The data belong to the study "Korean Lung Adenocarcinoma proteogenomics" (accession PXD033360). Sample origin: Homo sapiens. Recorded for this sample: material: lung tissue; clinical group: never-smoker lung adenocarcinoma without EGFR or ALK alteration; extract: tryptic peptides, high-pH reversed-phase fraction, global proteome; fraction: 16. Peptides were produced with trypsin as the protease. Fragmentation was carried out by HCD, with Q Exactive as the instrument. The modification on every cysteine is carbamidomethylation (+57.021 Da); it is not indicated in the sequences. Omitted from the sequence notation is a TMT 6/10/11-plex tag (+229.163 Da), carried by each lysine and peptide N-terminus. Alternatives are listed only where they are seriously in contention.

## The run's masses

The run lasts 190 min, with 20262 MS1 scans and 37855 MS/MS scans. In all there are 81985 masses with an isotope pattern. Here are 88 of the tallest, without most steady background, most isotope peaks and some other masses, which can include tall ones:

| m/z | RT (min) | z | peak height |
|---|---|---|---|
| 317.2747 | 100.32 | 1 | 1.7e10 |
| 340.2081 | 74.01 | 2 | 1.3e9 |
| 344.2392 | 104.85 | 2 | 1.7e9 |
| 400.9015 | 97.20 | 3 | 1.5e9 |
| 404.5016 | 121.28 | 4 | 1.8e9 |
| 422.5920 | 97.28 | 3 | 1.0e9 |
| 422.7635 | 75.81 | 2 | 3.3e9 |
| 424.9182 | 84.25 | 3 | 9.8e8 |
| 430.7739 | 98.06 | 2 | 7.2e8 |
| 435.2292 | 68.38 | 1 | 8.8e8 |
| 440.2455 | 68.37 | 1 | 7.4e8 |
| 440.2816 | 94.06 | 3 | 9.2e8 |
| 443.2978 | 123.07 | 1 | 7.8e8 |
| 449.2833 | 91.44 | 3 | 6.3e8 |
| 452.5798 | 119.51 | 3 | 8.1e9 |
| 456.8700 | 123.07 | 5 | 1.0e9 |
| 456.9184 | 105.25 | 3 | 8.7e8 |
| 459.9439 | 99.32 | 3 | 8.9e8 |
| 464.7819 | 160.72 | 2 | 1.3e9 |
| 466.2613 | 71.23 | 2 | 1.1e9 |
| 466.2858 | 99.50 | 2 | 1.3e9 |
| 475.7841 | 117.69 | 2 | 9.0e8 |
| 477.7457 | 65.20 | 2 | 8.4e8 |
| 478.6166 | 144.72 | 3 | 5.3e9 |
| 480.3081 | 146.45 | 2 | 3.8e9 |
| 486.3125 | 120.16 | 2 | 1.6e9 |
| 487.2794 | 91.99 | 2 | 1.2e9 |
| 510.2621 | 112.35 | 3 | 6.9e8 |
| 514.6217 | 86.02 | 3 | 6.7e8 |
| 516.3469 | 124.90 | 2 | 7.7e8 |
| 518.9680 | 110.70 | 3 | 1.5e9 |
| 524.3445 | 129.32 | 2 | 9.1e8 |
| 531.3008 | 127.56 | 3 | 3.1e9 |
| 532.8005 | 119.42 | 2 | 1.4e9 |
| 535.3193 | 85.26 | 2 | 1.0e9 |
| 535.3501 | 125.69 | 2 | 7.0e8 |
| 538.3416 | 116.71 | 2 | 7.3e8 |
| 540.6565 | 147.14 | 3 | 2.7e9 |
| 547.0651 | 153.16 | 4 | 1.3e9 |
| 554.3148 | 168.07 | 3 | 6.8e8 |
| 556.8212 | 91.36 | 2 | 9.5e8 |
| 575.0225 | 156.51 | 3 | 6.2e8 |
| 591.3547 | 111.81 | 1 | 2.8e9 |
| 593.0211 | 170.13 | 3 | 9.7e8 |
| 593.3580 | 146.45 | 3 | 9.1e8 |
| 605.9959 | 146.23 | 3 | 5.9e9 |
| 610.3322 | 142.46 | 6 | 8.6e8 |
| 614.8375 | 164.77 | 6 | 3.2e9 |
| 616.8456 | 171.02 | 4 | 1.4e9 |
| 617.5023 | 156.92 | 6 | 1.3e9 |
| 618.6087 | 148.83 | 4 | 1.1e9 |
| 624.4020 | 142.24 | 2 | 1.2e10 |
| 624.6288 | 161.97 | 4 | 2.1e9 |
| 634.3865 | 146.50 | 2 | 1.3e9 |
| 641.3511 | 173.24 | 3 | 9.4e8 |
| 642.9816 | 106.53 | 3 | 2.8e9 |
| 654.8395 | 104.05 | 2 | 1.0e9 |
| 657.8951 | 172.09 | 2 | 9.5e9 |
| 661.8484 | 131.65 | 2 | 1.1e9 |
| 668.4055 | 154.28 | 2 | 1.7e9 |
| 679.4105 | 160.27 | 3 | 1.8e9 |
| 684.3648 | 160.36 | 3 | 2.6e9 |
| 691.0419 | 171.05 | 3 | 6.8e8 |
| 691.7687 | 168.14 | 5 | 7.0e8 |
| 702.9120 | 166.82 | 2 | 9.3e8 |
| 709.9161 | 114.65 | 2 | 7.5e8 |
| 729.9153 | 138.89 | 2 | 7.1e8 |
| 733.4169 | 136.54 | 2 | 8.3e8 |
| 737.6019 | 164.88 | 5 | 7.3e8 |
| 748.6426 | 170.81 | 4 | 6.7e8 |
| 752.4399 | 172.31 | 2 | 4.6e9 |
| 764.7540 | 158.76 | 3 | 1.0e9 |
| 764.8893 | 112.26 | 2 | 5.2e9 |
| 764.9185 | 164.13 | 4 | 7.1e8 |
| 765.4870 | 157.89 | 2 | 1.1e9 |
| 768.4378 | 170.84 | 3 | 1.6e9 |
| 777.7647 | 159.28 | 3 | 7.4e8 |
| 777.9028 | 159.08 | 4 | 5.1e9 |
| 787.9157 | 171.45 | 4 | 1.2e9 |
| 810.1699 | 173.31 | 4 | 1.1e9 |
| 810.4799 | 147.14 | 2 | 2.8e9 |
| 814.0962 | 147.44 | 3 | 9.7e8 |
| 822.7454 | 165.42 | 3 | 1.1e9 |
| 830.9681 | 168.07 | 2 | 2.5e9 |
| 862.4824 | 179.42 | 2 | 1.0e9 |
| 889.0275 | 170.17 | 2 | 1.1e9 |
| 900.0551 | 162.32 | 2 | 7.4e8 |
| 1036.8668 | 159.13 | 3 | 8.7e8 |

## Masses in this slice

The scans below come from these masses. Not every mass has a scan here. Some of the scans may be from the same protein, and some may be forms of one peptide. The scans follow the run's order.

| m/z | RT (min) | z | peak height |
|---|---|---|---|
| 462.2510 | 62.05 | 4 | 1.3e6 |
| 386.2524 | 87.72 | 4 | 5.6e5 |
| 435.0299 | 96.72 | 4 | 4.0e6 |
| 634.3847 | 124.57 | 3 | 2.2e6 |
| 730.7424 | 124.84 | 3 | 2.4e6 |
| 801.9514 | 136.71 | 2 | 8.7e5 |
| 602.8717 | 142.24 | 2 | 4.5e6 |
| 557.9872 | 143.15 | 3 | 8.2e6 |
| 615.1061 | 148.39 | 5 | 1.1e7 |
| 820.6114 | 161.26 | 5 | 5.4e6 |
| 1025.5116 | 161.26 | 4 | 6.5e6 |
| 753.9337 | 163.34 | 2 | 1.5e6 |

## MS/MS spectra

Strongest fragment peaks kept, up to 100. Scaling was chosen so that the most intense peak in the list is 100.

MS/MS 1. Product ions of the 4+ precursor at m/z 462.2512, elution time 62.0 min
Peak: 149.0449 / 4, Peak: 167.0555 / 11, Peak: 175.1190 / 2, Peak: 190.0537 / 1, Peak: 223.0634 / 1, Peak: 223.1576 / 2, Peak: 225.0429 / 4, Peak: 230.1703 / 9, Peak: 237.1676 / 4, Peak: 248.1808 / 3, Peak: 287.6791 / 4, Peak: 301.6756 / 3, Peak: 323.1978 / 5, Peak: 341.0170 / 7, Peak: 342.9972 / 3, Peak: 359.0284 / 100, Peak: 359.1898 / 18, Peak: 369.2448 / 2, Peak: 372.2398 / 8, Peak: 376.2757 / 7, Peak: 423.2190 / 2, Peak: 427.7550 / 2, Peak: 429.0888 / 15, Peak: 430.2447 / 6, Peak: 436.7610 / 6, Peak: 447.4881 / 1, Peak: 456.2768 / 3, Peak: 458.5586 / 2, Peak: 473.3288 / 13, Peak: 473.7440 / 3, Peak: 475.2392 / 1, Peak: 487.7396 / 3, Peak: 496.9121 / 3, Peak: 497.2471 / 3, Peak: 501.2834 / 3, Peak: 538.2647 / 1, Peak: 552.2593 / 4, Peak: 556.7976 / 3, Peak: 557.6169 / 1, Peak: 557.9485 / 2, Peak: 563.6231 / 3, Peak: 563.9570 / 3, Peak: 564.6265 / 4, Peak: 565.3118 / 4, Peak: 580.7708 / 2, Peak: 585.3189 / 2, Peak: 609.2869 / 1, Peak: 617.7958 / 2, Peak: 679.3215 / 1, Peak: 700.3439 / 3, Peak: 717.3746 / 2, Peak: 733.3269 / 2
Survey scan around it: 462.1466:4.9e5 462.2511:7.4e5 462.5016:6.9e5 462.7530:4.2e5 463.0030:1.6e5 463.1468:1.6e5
Annotated peaks:
376.2757	y1
473.3288	y2
237.1676	y2++
372.2398	y5++
436.7610	y6++
501.2834	y7++
565.3118	y8++
301.6756	b3++
717.3746	b4
359.1898	b4++
423.2190	b5++
487.7396	b6++
552.2593	b7++
580.7708	b8++
609.2869	b9++
458.5586	b10+++
427.7550	y6-H2O++
556.7976	y8-NH3++
456.2768	b2-NH3
585.3189	b3-NH3
700.3439	b4-NH3
230.1703	whole tag
Potential peptides:
  RSEDQEEGGRPK (high)

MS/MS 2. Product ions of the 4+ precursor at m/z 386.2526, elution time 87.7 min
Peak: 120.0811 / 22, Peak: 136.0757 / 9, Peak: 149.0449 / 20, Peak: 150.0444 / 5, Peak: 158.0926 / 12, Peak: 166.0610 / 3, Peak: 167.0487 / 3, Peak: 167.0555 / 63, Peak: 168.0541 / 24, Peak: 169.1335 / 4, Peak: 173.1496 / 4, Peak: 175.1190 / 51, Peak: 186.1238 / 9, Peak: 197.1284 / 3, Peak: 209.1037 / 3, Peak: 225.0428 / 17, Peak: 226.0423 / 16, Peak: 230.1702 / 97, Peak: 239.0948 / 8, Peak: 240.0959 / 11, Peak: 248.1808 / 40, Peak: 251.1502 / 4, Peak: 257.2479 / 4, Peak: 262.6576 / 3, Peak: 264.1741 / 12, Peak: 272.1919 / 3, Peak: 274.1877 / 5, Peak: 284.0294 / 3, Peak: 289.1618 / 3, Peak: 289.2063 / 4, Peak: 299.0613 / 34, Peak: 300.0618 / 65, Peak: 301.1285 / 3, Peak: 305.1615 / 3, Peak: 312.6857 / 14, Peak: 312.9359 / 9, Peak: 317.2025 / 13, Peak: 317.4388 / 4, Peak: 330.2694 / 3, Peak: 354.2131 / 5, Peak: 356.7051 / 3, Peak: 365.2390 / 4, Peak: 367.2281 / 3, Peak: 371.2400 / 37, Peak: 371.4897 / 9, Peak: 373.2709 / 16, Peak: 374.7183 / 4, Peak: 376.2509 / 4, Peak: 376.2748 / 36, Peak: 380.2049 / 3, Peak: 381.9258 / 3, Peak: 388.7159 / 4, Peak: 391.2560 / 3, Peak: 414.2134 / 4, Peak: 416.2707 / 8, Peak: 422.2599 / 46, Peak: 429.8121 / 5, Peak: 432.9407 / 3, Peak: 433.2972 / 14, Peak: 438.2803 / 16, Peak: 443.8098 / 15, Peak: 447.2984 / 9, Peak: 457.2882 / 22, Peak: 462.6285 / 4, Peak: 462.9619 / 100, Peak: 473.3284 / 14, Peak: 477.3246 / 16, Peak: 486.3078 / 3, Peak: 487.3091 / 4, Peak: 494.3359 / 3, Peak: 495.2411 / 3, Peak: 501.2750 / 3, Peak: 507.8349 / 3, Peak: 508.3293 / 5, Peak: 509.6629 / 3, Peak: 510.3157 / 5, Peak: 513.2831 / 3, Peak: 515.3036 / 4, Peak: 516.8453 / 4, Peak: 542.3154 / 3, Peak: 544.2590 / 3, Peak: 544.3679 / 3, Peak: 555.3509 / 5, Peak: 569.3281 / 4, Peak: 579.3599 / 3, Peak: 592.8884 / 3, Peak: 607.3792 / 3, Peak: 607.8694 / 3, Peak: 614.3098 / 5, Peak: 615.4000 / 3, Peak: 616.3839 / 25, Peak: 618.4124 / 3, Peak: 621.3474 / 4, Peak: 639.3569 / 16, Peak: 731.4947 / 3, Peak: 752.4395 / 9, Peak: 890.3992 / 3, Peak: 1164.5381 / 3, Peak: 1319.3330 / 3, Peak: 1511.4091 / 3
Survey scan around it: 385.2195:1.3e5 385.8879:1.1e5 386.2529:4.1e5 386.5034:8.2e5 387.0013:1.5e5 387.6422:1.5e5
Annotated peaks:
175.1190	y1
274.1877	y2
371.2400	y3
186.1238	y3++
264.1741	y4++
376.2509	y7+++
317.2025	b1
416.2707	b2
443.8098	b4++
508.3293	b5++
391.2560	b6+++
158.0926	y1-NH3
354.2131	y3-NH3
510.3157	y4-NH3
639.3569	y5-NH3
752.4395	y6-NH3
555.3509	y7-NH3++
289.2063	a1
230.1702	whole tag
Potential peptides:
  SVKLERPVR (high)

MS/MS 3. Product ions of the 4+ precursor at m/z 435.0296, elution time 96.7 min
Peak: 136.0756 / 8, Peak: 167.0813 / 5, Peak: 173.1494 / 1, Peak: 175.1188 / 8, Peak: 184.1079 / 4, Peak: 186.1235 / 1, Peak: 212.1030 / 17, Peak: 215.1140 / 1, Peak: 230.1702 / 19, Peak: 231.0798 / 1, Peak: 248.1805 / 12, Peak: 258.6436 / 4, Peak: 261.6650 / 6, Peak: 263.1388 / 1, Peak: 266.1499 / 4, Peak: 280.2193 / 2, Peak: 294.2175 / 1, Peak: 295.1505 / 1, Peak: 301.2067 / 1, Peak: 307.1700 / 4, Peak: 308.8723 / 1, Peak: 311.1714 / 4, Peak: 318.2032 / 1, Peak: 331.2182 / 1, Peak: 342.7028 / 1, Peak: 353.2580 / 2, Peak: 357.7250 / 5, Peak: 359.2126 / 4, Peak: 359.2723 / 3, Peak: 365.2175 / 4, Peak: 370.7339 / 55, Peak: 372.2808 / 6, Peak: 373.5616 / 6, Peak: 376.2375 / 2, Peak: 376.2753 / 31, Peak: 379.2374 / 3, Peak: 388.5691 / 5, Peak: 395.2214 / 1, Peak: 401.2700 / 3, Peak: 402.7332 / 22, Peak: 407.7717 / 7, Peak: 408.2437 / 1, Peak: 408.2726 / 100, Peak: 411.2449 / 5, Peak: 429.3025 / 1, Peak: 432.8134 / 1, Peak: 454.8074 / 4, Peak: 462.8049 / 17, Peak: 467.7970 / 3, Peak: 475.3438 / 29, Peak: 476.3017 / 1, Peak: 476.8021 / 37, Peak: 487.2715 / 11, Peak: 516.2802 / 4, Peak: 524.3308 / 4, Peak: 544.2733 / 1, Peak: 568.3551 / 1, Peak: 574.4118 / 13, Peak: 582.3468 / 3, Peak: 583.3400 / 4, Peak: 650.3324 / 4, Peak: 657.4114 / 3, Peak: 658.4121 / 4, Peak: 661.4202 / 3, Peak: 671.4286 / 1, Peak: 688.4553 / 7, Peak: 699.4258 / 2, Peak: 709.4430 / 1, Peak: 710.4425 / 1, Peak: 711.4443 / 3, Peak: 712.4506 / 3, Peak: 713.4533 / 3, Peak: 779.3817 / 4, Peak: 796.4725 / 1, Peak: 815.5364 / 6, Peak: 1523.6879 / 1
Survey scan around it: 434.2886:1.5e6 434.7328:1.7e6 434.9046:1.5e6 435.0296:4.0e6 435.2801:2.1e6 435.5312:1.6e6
Annotated peaks:
376.2753	y1
475.3438	y2
574.4118	y3
688.4553	y4
294.2175	b1++
815.5364	b3
408.2726	b3++
476.8021	b4++
318.2032	b4+++
582.3468	b6++
388.5691	b6+++
671.4286	y4-NH3
467.7970	b4-H2O++
184.1079	internal PN-CO
212.1030	internal PN
311.1714	internal PNV
230.1702	whole tag
Potential peptides:
  KLDHPNVVK (high)
Apparently also in the isolation window: EQYELVHR (3+, m/z 434.90): y1 175.1188, y3 411.2449, b2 487.2715, y4 524.3308, b3 650.3324, b4 779.3817

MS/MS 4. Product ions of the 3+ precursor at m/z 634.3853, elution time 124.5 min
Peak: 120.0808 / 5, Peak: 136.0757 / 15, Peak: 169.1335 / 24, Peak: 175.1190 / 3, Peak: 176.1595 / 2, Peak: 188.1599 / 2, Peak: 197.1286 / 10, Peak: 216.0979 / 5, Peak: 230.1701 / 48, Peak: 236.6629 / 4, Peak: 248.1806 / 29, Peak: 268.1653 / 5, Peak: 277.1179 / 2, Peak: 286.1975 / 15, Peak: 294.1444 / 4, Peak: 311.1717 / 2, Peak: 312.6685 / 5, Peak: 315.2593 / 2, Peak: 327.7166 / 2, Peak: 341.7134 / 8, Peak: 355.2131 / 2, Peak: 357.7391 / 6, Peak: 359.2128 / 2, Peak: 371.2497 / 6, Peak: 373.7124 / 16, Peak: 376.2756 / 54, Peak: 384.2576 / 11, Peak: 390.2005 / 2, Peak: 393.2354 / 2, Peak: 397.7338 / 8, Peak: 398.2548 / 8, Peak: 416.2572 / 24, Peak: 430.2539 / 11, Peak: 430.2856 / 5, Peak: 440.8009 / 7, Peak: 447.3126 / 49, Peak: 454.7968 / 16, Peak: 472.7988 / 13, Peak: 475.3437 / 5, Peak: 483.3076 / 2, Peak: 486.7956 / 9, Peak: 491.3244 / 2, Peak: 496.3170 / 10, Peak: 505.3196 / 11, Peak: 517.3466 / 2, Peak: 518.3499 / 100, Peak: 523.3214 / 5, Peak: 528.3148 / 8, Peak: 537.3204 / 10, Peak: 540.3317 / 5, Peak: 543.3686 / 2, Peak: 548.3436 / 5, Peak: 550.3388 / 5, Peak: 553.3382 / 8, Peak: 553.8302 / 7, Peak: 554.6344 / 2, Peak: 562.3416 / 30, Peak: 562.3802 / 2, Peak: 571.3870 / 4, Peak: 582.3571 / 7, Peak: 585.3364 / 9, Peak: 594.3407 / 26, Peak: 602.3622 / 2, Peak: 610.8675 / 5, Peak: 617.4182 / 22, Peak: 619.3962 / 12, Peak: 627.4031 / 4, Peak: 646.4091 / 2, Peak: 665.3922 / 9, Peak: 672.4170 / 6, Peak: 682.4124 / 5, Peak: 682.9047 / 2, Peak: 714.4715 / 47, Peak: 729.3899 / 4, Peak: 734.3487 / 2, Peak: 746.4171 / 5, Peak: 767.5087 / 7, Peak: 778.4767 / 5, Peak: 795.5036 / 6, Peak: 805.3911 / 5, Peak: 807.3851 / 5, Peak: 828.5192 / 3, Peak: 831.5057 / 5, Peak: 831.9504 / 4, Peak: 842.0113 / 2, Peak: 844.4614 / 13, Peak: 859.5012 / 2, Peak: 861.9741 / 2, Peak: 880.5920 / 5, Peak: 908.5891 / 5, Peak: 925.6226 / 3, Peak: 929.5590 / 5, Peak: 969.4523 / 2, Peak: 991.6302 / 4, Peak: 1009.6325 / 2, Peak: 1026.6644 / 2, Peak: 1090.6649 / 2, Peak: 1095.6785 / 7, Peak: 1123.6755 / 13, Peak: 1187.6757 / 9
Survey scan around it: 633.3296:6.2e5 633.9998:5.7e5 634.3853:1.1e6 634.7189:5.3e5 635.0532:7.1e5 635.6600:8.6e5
Annotated peaks:
376.2756	y1
447.3126	y2
518.3499	y3
617.4182	y4
714.4715	y5
357.7391	y5++
828.5192	y6
929.5590	y7
746.4171	b4
373.7124	b4++
859.5012	b5
430.2539	b5++
486.7956	b6++
537.3204	b7++
1187.6757	b8
594.3407	b8++
430.2856	y2-NH3
582.3571	b3-NH3
729.3899	b4-NH3
795.5036	b5-CH4SO
908.5891	b6-CH4SO
1009.6325	b7-CH4SO
528.3148	b7-H2O++
1123.6755	b8-CH4SO
585.3364	b8-H2O++
571.3870	a3
831.5057	a5
169.1335	internal PV-CO
197.1286	internal PV
216.0979	internal TN
268.1653	internal PVA
311.1717	internal NPV
230.1701	whole tag
Potential peptides:
  RNVM(ox)ILTNPVAAK (high)

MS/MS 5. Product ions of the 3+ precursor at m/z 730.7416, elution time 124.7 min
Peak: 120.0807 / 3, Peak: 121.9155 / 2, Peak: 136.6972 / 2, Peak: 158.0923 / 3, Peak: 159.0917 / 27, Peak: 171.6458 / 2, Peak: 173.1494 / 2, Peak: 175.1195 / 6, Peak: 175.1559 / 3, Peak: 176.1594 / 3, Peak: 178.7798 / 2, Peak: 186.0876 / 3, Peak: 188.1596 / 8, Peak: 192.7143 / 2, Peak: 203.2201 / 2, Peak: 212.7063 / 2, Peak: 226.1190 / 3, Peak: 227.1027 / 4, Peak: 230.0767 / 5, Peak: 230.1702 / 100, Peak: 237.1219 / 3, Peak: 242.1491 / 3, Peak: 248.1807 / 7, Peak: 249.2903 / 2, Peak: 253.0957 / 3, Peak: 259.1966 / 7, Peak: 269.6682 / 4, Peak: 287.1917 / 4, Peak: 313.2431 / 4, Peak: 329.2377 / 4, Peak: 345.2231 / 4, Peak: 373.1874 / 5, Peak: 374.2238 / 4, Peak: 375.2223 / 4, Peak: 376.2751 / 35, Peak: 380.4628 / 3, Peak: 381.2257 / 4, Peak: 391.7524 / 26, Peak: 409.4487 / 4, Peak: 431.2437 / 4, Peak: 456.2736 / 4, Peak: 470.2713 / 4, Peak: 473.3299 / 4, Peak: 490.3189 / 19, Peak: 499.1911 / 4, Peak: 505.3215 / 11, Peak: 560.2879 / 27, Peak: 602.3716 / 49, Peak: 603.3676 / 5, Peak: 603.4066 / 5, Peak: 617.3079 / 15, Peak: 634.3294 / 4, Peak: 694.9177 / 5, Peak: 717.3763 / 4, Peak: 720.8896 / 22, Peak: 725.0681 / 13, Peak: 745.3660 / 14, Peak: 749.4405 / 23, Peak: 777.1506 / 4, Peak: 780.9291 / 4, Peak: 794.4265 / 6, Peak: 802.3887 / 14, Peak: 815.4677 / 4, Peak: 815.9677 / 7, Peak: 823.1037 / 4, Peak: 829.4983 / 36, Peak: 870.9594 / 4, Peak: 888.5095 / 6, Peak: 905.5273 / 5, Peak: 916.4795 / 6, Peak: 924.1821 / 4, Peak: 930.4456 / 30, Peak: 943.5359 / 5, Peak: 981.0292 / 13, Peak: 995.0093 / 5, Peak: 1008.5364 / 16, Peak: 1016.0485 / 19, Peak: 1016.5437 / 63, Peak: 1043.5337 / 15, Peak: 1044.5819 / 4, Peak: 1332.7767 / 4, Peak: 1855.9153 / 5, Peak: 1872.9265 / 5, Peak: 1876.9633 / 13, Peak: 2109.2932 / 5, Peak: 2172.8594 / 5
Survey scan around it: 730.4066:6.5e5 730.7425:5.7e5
Annotated peaks:
376.2751	y1
505.3215	y2
602.3716	y3
749.4405	y4
375.2223	y4++
815.4677	y12++
287.1917	b1
374.2238	b2
431.2437	b3
560.2879	b4
617.3079	b5
745.3660	b6
802.3887	b7
930.4456	b8
1043.5337	b9
720.8896	b12++
794.4265	b13++
888.5095	y5-NH3
259.1966	a1
717.3763	a6
120.0807	imm. F
230.1702	whole tag
815.9677	y12++ isotope
Potential peptides:
  GSGEGQGQILQRFPEK isolated at M+1 (high)

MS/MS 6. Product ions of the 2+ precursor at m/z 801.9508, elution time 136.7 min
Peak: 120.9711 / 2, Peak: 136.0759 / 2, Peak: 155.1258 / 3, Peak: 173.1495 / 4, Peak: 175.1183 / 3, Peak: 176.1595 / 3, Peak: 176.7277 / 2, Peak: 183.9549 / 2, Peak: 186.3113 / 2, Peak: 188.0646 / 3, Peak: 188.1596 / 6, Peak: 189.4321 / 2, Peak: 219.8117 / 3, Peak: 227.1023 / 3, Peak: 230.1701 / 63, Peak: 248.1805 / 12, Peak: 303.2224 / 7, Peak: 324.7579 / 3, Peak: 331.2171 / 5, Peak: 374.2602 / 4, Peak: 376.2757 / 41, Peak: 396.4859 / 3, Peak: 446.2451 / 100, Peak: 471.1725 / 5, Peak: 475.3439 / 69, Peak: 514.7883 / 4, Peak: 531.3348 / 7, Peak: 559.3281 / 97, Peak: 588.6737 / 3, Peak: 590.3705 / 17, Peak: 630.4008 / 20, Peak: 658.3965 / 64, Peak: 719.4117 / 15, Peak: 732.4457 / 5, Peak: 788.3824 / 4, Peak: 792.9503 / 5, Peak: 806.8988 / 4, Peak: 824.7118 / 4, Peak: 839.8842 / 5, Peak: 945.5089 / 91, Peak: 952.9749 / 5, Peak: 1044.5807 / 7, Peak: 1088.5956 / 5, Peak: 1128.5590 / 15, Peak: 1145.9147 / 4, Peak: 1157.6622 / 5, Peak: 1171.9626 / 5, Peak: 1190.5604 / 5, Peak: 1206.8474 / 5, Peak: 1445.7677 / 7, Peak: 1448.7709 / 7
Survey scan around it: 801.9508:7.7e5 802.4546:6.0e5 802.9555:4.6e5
Annotated peaks:
376.2757	y1
475.3439	y2
590.3705	y3
719.4117	y4
945.5089	y6
1044.5807	y7
1157.6622	y8
331.2171	b1
446.2451	b2
559.3281	b3
658.3965	b4
1128.5590	b8
303.2224	a1
531.3348	a3
630.4008	a4
792.9503	parent-H2O++
227.1023	internal PE
471.1725	internal PEED
230.1701	whole tag
Potential peptides:
  TDLVPEEDVK (high)

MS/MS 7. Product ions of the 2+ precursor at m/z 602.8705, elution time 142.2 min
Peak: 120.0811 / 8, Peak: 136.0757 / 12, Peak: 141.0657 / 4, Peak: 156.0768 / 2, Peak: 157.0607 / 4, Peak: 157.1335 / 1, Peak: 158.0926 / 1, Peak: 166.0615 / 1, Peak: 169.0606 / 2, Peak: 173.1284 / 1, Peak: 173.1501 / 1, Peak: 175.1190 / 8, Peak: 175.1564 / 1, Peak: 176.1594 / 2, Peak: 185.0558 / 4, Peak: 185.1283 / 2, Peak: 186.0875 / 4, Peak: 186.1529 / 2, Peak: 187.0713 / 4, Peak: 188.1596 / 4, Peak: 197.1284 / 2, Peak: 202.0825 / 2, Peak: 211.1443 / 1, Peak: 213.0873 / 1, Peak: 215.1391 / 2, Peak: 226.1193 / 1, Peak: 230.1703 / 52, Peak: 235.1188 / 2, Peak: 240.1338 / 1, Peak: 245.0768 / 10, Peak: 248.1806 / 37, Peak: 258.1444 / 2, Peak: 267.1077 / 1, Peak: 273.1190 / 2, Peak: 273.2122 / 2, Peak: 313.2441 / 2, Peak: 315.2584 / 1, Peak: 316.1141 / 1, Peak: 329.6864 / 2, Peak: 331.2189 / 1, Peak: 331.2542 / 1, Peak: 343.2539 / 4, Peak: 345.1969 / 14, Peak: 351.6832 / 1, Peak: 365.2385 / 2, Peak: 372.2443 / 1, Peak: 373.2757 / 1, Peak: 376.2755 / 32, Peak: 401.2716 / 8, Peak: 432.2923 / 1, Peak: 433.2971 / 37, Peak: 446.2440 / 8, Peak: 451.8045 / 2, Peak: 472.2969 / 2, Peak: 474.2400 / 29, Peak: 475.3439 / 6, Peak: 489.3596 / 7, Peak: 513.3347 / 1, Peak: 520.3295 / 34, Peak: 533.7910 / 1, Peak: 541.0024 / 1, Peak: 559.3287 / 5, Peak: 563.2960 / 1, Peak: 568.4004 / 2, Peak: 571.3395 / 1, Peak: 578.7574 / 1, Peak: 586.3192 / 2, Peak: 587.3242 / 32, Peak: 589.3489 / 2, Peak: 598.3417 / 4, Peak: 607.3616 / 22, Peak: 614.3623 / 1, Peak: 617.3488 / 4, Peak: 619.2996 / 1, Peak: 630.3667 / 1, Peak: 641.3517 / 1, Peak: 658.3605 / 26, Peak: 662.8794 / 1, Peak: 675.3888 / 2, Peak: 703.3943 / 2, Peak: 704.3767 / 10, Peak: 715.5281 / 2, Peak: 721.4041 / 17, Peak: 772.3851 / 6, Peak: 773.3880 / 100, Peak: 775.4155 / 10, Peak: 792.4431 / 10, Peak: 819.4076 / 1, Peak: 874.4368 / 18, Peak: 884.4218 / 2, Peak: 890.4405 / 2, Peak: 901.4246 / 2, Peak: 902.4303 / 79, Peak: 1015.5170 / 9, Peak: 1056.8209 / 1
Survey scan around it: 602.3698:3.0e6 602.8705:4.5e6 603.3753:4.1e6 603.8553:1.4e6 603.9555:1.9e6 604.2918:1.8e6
Annotated peaks: none made
Potential peptides: no confident match

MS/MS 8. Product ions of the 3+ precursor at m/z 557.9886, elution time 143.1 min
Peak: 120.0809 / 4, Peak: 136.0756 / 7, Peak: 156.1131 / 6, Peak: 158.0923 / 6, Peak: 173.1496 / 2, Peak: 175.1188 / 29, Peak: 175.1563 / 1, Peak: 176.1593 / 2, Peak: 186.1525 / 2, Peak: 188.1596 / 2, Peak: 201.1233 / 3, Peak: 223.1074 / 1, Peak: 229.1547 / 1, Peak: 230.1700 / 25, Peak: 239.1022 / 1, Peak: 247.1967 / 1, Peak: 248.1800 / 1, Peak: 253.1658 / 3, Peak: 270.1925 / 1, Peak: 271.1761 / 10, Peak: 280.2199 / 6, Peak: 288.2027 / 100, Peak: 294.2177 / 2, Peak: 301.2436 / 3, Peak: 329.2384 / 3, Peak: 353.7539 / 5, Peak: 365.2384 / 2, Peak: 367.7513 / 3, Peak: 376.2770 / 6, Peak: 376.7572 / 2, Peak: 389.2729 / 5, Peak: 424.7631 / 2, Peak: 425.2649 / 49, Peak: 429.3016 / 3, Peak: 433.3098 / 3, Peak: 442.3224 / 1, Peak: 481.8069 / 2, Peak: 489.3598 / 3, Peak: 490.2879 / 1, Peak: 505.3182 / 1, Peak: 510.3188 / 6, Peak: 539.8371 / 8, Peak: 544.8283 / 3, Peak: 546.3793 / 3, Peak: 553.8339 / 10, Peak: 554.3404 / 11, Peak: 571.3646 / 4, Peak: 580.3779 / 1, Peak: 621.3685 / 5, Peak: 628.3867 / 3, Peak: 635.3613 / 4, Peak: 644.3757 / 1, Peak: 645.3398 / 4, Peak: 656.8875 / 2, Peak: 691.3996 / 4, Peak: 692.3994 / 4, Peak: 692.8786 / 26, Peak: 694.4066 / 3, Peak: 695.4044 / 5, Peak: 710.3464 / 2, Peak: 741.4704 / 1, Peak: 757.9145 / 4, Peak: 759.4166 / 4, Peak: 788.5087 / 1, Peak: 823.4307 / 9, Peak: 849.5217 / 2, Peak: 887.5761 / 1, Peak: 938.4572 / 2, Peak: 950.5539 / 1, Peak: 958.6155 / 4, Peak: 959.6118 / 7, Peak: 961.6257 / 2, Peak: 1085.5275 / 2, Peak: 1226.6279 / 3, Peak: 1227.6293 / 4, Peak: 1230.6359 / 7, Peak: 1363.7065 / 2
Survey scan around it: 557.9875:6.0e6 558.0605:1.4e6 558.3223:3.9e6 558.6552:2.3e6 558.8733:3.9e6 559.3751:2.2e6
Annotated peaks:
175.1188	y1
288.2027	y2
710.3464	y6
823.4307	y7
938.4572	y8
1085.5275	y9
294.2177	b1++
367.7513	b2++
849.5217	b3
425.2649	b3++
481.8069	b4++
510.3188	b5++
553.8339	b6++
635.3613	b7++
692.8786	b8++
158.0923	y1-NH3
270.1925	y2-H2O
271.1761	y2-NH3
544.8283	b6-H2O++
120.0809	imm. F
136.0756	imm. Y
230.1700	whole tag
554.3404	b6++ isotope
Potential peptides:
  KFDLGSYDIR (high)

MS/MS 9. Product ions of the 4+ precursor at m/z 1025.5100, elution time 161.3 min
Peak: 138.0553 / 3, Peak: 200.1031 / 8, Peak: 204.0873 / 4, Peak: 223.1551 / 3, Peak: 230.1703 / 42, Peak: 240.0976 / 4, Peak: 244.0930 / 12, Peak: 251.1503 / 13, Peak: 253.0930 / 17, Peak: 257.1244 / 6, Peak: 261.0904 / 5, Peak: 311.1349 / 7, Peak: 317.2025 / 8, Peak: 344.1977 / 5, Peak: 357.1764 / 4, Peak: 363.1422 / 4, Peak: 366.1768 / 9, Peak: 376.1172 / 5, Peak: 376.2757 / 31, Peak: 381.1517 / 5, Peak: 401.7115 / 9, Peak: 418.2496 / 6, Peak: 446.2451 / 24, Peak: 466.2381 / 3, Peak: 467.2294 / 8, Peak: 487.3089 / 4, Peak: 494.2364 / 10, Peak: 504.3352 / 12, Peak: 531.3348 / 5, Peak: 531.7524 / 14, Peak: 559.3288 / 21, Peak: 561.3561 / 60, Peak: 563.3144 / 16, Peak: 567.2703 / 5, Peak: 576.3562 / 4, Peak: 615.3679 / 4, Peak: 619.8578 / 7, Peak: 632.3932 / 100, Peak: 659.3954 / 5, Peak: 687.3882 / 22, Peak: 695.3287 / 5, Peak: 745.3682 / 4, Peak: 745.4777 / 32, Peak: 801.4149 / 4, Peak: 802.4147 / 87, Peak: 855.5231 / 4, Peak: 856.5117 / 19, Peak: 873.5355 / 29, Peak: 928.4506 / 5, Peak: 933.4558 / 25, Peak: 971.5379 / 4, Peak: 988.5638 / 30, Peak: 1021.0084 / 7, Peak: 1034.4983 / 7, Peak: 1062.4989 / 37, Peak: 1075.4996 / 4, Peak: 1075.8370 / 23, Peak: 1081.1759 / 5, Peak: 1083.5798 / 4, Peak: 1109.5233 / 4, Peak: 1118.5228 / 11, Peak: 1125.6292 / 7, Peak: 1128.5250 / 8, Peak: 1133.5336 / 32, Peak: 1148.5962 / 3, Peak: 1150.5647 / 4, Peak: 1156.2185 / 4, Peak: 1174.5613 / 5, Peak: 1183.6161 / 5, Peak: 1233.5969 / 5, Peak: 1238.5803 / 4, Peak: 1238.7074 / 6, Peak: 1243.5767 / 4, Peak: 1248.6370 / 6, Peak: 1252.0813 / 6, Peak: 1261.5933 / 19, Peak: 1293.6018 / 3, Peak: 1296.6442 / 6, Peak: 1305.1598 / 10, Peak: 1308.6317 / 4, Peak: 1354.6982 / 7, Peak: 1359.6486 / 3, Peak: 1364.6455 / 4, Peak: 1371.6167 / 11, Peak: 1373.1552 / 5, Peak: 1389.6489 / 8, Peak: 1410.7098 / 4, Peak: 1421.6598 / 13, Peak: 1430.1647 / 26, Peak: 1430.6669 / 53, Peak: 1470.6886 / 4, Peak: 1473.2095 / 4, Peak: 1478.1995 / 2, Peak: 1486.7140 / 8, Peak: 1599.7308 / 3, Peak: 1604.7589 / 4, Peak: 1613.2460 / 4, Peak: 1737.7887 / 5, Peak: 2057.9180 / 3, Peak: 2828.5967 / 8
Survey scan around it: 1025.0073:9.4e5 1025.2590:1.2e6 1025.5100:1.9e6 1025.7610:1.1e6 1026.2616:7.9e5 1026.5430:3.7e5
Annotated peaks:
376.2757	y1
504.3352	y2
561.3561	y3
632.3932	y4
745.4777	y5
873.5355	y6
988.5638	y7
1125.6292	y8
563.3144	y8++
1238.7074	y9
619.8578	y9++
1083.5798	y17++
1183.6161	y19++
1305.1598	y21++
1354.6982	y22++
317.2025	b1
446.2451	b2
559.3288	b3
687.3882	b4
802.4147	b5
933.4558	b6
1062.4989	b7
1133.5336	b8
1261.5933	b9
1389.6489	b10
1252.0813	b20++
1308.6317	b21++
1430.1647	b23++
1486.7140	b24++
1075.4996	b26+++
487.3089	y2-NH3
615.3679	y4-NH3
856.5117	y6-NH3
971.5379	y7-NH3
1296.6442	y21-NH3++
1243.5767	b9-H2O
1421.6598	b23-NH3++
1478.1995	b24-NH3++
418.2496	a2
531.3348	a3
659.3954	a4
1034.4983	a7
1233.5969	a9
200.1031	internal AQ
223.1551	internal LH-CO
244.0930	internal QD
251.1503	internal LH
253.0930	internal HD
257.1244	internal QQ
261.0904	internal ME
357.1764	internal LQD
366.1768	internal DLH
376.1172	internal DME
381.1517	internal HDQ
494.2364	internal QDLH
230.1703	whole tag
1075.8370	b26+++ isotope
1430.6669	b23++ isotope
Potential peptides:
  SELQDMEAQQVNEAESAREQLQDLHDQIAGQK isolated at M+2 (high)

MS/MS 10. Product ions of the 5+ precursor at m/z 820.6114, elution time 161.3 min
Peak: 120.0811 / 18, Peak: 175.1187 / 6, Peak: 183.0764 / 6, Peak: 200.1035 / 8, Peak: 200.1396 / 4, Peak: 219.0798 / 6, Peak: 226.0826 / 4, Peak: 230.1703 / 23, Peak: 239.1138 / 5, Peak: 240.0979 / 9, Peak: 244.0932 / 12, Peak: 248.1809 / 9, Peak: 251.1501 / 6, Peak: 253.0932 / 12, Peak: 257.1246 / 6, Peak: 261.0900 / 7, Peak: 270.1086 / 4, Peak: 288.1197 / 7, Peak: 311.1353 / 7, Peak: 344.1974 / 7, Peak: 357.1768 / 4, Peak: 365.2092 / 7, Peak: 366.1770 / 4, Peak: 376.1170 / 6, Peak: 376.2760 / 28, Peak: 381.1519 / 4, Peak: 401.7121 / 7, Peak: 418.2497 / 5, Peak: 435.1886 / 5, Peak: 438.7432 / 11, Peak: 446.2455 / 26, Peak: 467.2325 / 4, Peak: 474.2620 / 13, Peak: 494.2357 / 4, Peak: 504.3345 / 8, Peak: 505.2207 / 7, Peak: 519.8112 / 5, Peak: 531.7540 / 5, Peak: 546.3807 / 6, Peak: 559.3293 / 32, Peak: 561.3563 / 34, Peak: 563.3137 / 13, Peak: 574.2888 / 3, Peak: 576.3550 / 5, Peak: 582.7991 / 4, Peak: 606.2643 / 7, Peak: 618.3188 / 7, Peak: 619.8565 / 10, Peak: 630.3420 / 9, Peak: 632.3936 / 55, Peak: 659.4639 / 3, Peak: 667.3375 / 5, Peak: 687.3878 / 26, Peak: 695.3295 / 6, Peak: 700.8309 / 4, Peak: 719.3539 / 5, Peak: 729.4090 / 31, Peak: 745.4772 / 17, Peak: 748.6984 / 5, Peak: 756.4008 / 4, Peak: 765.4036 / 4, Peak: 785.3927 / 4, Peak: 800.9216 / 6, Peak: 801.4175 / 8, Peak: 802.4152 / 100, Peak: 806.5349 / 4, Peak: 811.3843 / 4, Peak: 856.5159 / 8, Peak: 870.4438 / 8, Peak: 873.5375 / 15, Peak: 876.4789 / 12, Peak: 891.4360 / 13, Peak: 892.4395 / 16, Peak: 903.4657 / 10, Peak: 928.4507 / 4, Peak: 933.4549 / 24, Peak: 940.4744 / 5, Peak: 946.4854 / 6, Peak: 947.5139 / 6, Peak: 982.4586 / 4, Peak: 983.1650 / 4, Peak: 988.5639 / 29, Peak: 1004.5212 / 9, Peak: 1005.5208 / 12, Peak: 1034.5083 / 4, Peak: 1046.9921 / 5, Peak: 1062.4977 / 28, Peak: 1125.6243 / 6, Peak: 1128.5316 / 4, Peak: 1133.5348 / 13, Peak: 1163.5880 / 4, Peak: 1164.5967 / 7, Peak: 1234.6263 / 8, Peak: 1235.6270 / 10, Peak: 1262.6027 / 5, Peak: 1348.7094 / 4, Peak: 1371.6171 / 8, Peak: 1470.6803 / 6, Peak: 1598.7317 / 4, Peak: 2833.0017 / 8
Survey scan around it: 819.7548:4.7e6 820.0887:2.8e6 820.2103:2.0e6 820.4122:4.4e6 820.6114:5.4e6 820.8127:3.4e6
Annotated peaks:
376.2760	y1
504.3345	y2
561.3563	y3
632.3936	y4
745.4772	y5
873.5375	y6
988.5639	y7
1125.6243	y8
563.3137	y8++
619.8565	y9++
870.4438	y21+++
903.4657	y22+++
446.2455	b2
559.3293	b3
687.3878	b4
802.4152	b5
933.4549	b6
1062.4977	b7
1133.5348	b8
856.5159	y6-NH3
785.3927	b5-NH3
418.2497	a2
1034.5083	a7
200.1035	internal AQ
244.0932	internal QD
251.1501	internal LH
253.0932	internal HD
257.1246	internal QQ
261.0900	internal ME
270.1086	internal AES-H2O
288.1197	internal AES
357.1768	internal LQD
366.1770	internal DLH
376.1170	internal DME
381.1519	internal HDQ
494.2357	internal QDLH
230.1703	whole tag
Potential peptides:
  SELQDMEAQQVNEAESAREQLQDLHDQIAGQK isolated at M+2 (fairly high)

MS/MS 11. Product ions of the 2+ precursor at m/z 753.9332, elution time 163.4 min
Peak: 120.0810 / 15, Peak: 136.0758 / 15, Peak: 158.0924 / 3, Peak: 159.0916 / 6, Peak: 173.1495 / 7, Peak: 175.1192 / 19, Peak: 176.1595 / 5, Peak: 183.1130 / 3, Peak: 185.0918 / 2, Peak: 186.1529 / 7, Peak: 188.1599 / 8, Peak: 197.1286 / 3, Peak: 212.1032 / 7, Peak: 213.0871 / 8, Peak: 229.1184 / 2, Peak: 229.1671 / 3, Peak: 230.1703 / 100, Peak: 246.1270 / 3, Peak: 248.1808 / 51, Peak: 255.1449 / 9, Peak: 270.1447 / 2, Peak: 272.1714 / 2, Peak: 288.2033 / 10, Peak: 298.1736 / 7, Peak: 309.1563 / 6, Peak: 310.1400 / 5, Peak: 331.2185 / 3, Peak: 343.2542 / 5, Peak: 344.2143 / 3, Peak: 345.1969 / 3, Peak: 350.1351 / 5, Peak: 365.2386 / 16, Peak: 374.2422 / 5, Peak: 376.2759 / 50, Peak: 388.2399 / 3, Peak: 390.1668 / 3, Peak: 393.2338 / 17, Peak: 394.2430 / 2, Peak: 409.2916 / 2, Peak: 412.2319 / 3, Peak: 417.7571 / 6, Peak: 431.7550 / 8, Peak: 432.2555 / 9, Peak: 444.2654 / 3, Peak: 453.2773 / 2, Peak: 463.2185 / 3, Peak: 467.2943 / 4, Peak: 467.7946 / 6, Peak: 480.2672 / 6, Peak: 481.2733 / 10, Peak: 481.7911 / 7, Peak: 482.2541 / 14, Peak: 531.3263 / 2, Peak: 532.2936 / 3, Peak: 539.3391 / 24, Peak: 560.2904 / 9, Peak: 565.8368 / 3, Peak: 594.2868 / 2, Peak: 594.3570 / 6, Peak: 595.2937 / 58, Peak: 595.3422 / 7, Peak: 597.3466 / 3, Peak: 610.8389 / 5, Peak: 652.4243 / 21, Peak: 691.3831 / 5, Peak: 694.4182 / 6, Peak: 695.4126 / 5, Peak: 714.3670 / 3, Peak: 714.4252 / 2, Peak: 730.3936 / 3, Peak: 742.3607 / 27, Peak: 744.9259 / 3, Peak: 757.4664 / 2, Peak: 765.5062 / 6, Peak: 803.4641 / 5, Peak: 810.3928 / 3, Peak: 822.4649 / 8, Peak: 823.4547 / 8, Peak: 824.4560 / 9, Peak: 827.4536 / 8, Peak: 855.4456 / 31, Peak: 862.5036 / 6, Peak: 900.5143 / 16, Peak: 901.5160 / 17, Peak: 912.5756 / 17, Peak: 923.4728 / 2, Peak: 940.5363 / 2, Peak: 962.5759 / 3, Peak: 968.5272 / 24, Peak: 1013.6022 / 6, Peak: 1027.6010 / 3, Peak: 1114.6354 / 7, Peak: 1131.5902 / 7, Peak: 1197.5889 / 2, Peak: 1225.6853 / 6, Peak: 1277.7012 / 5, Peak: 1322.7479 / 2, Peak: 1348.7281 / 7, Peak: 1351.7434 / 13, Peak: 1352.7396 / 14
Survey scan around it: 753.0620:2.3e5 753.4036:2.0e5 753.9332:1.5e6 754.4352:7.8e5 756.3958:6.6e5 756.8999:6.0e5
Annotated peaks:
376.2759	y1
539.3391	y2
652.4243	y3
765.5062	y4
912.5756	y5
1027.6010	y6
1114.6354	y7
393.2338	b1
480.2672	b2
595.2937	b3
742.3607	b4
855.4456	b5
968.5272	b6
1131.5902	b7
365.2386	a1
714.3670	a4
827.4536	a5
940.5363	a6
744.9259	parent-H2O++
350.1351	internal SDF
374.2422	internal FLL
463.2185	internal SDFL
120.0810	imm. F
136.0758	imm. Y
230.1703	whole tag
Potential peptides:
  YSDFLLYK (high)

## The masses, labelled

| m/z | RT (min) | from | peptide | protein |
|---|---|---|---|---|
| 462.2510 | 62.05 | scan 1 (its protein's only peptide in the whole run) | RSEDQEEGGRPK | ZNF598 (rests on one peptide) |
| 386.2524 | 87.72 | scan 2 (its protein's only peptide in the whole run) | SVKLERPVR | S100A14 (rests on one peptide) |
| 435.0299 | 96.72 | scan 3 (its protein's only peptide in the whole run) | KLDHPNVVK | CAMKK2 (rests on one peptide) |
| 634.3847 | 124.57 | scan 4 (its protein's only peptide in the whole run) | RNVM(ox)ILTNPVAAK | TES (rests on one peptide) |
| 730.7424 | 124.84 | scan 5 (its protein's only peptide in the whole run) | GSGEGQGQILQRFPEK isolated at M+1 | SBF1 (rests on one peptide) |
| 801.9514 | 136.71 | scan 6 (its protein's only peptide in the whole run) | TDLVPEEDVK | ZNG1E (or a close relative) (rests on one peptide) |
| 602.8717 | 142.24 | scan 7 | unknown | - |
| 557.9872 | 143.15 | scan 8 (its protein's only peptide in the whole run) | KFDLGSYDIR | ERAP2 (rests on one peptide) |
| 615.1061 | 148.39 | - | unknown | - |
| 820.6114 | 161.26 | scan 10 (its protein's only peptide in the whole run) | SELQDMEAQQVNEAESAREQLQDLHDQIAGQK isolated at M+2 | GOLGA5 (rests on one peptide) |
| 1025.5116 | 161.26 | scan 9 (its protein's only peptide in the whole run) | SELQDMEAQQVNEAESAREQLQDLHDQIAGQK isolated at M+2 | GOLGA5 (rests on one peptide) |
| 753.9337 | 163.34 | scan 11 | YSDFLLYK | CTSB |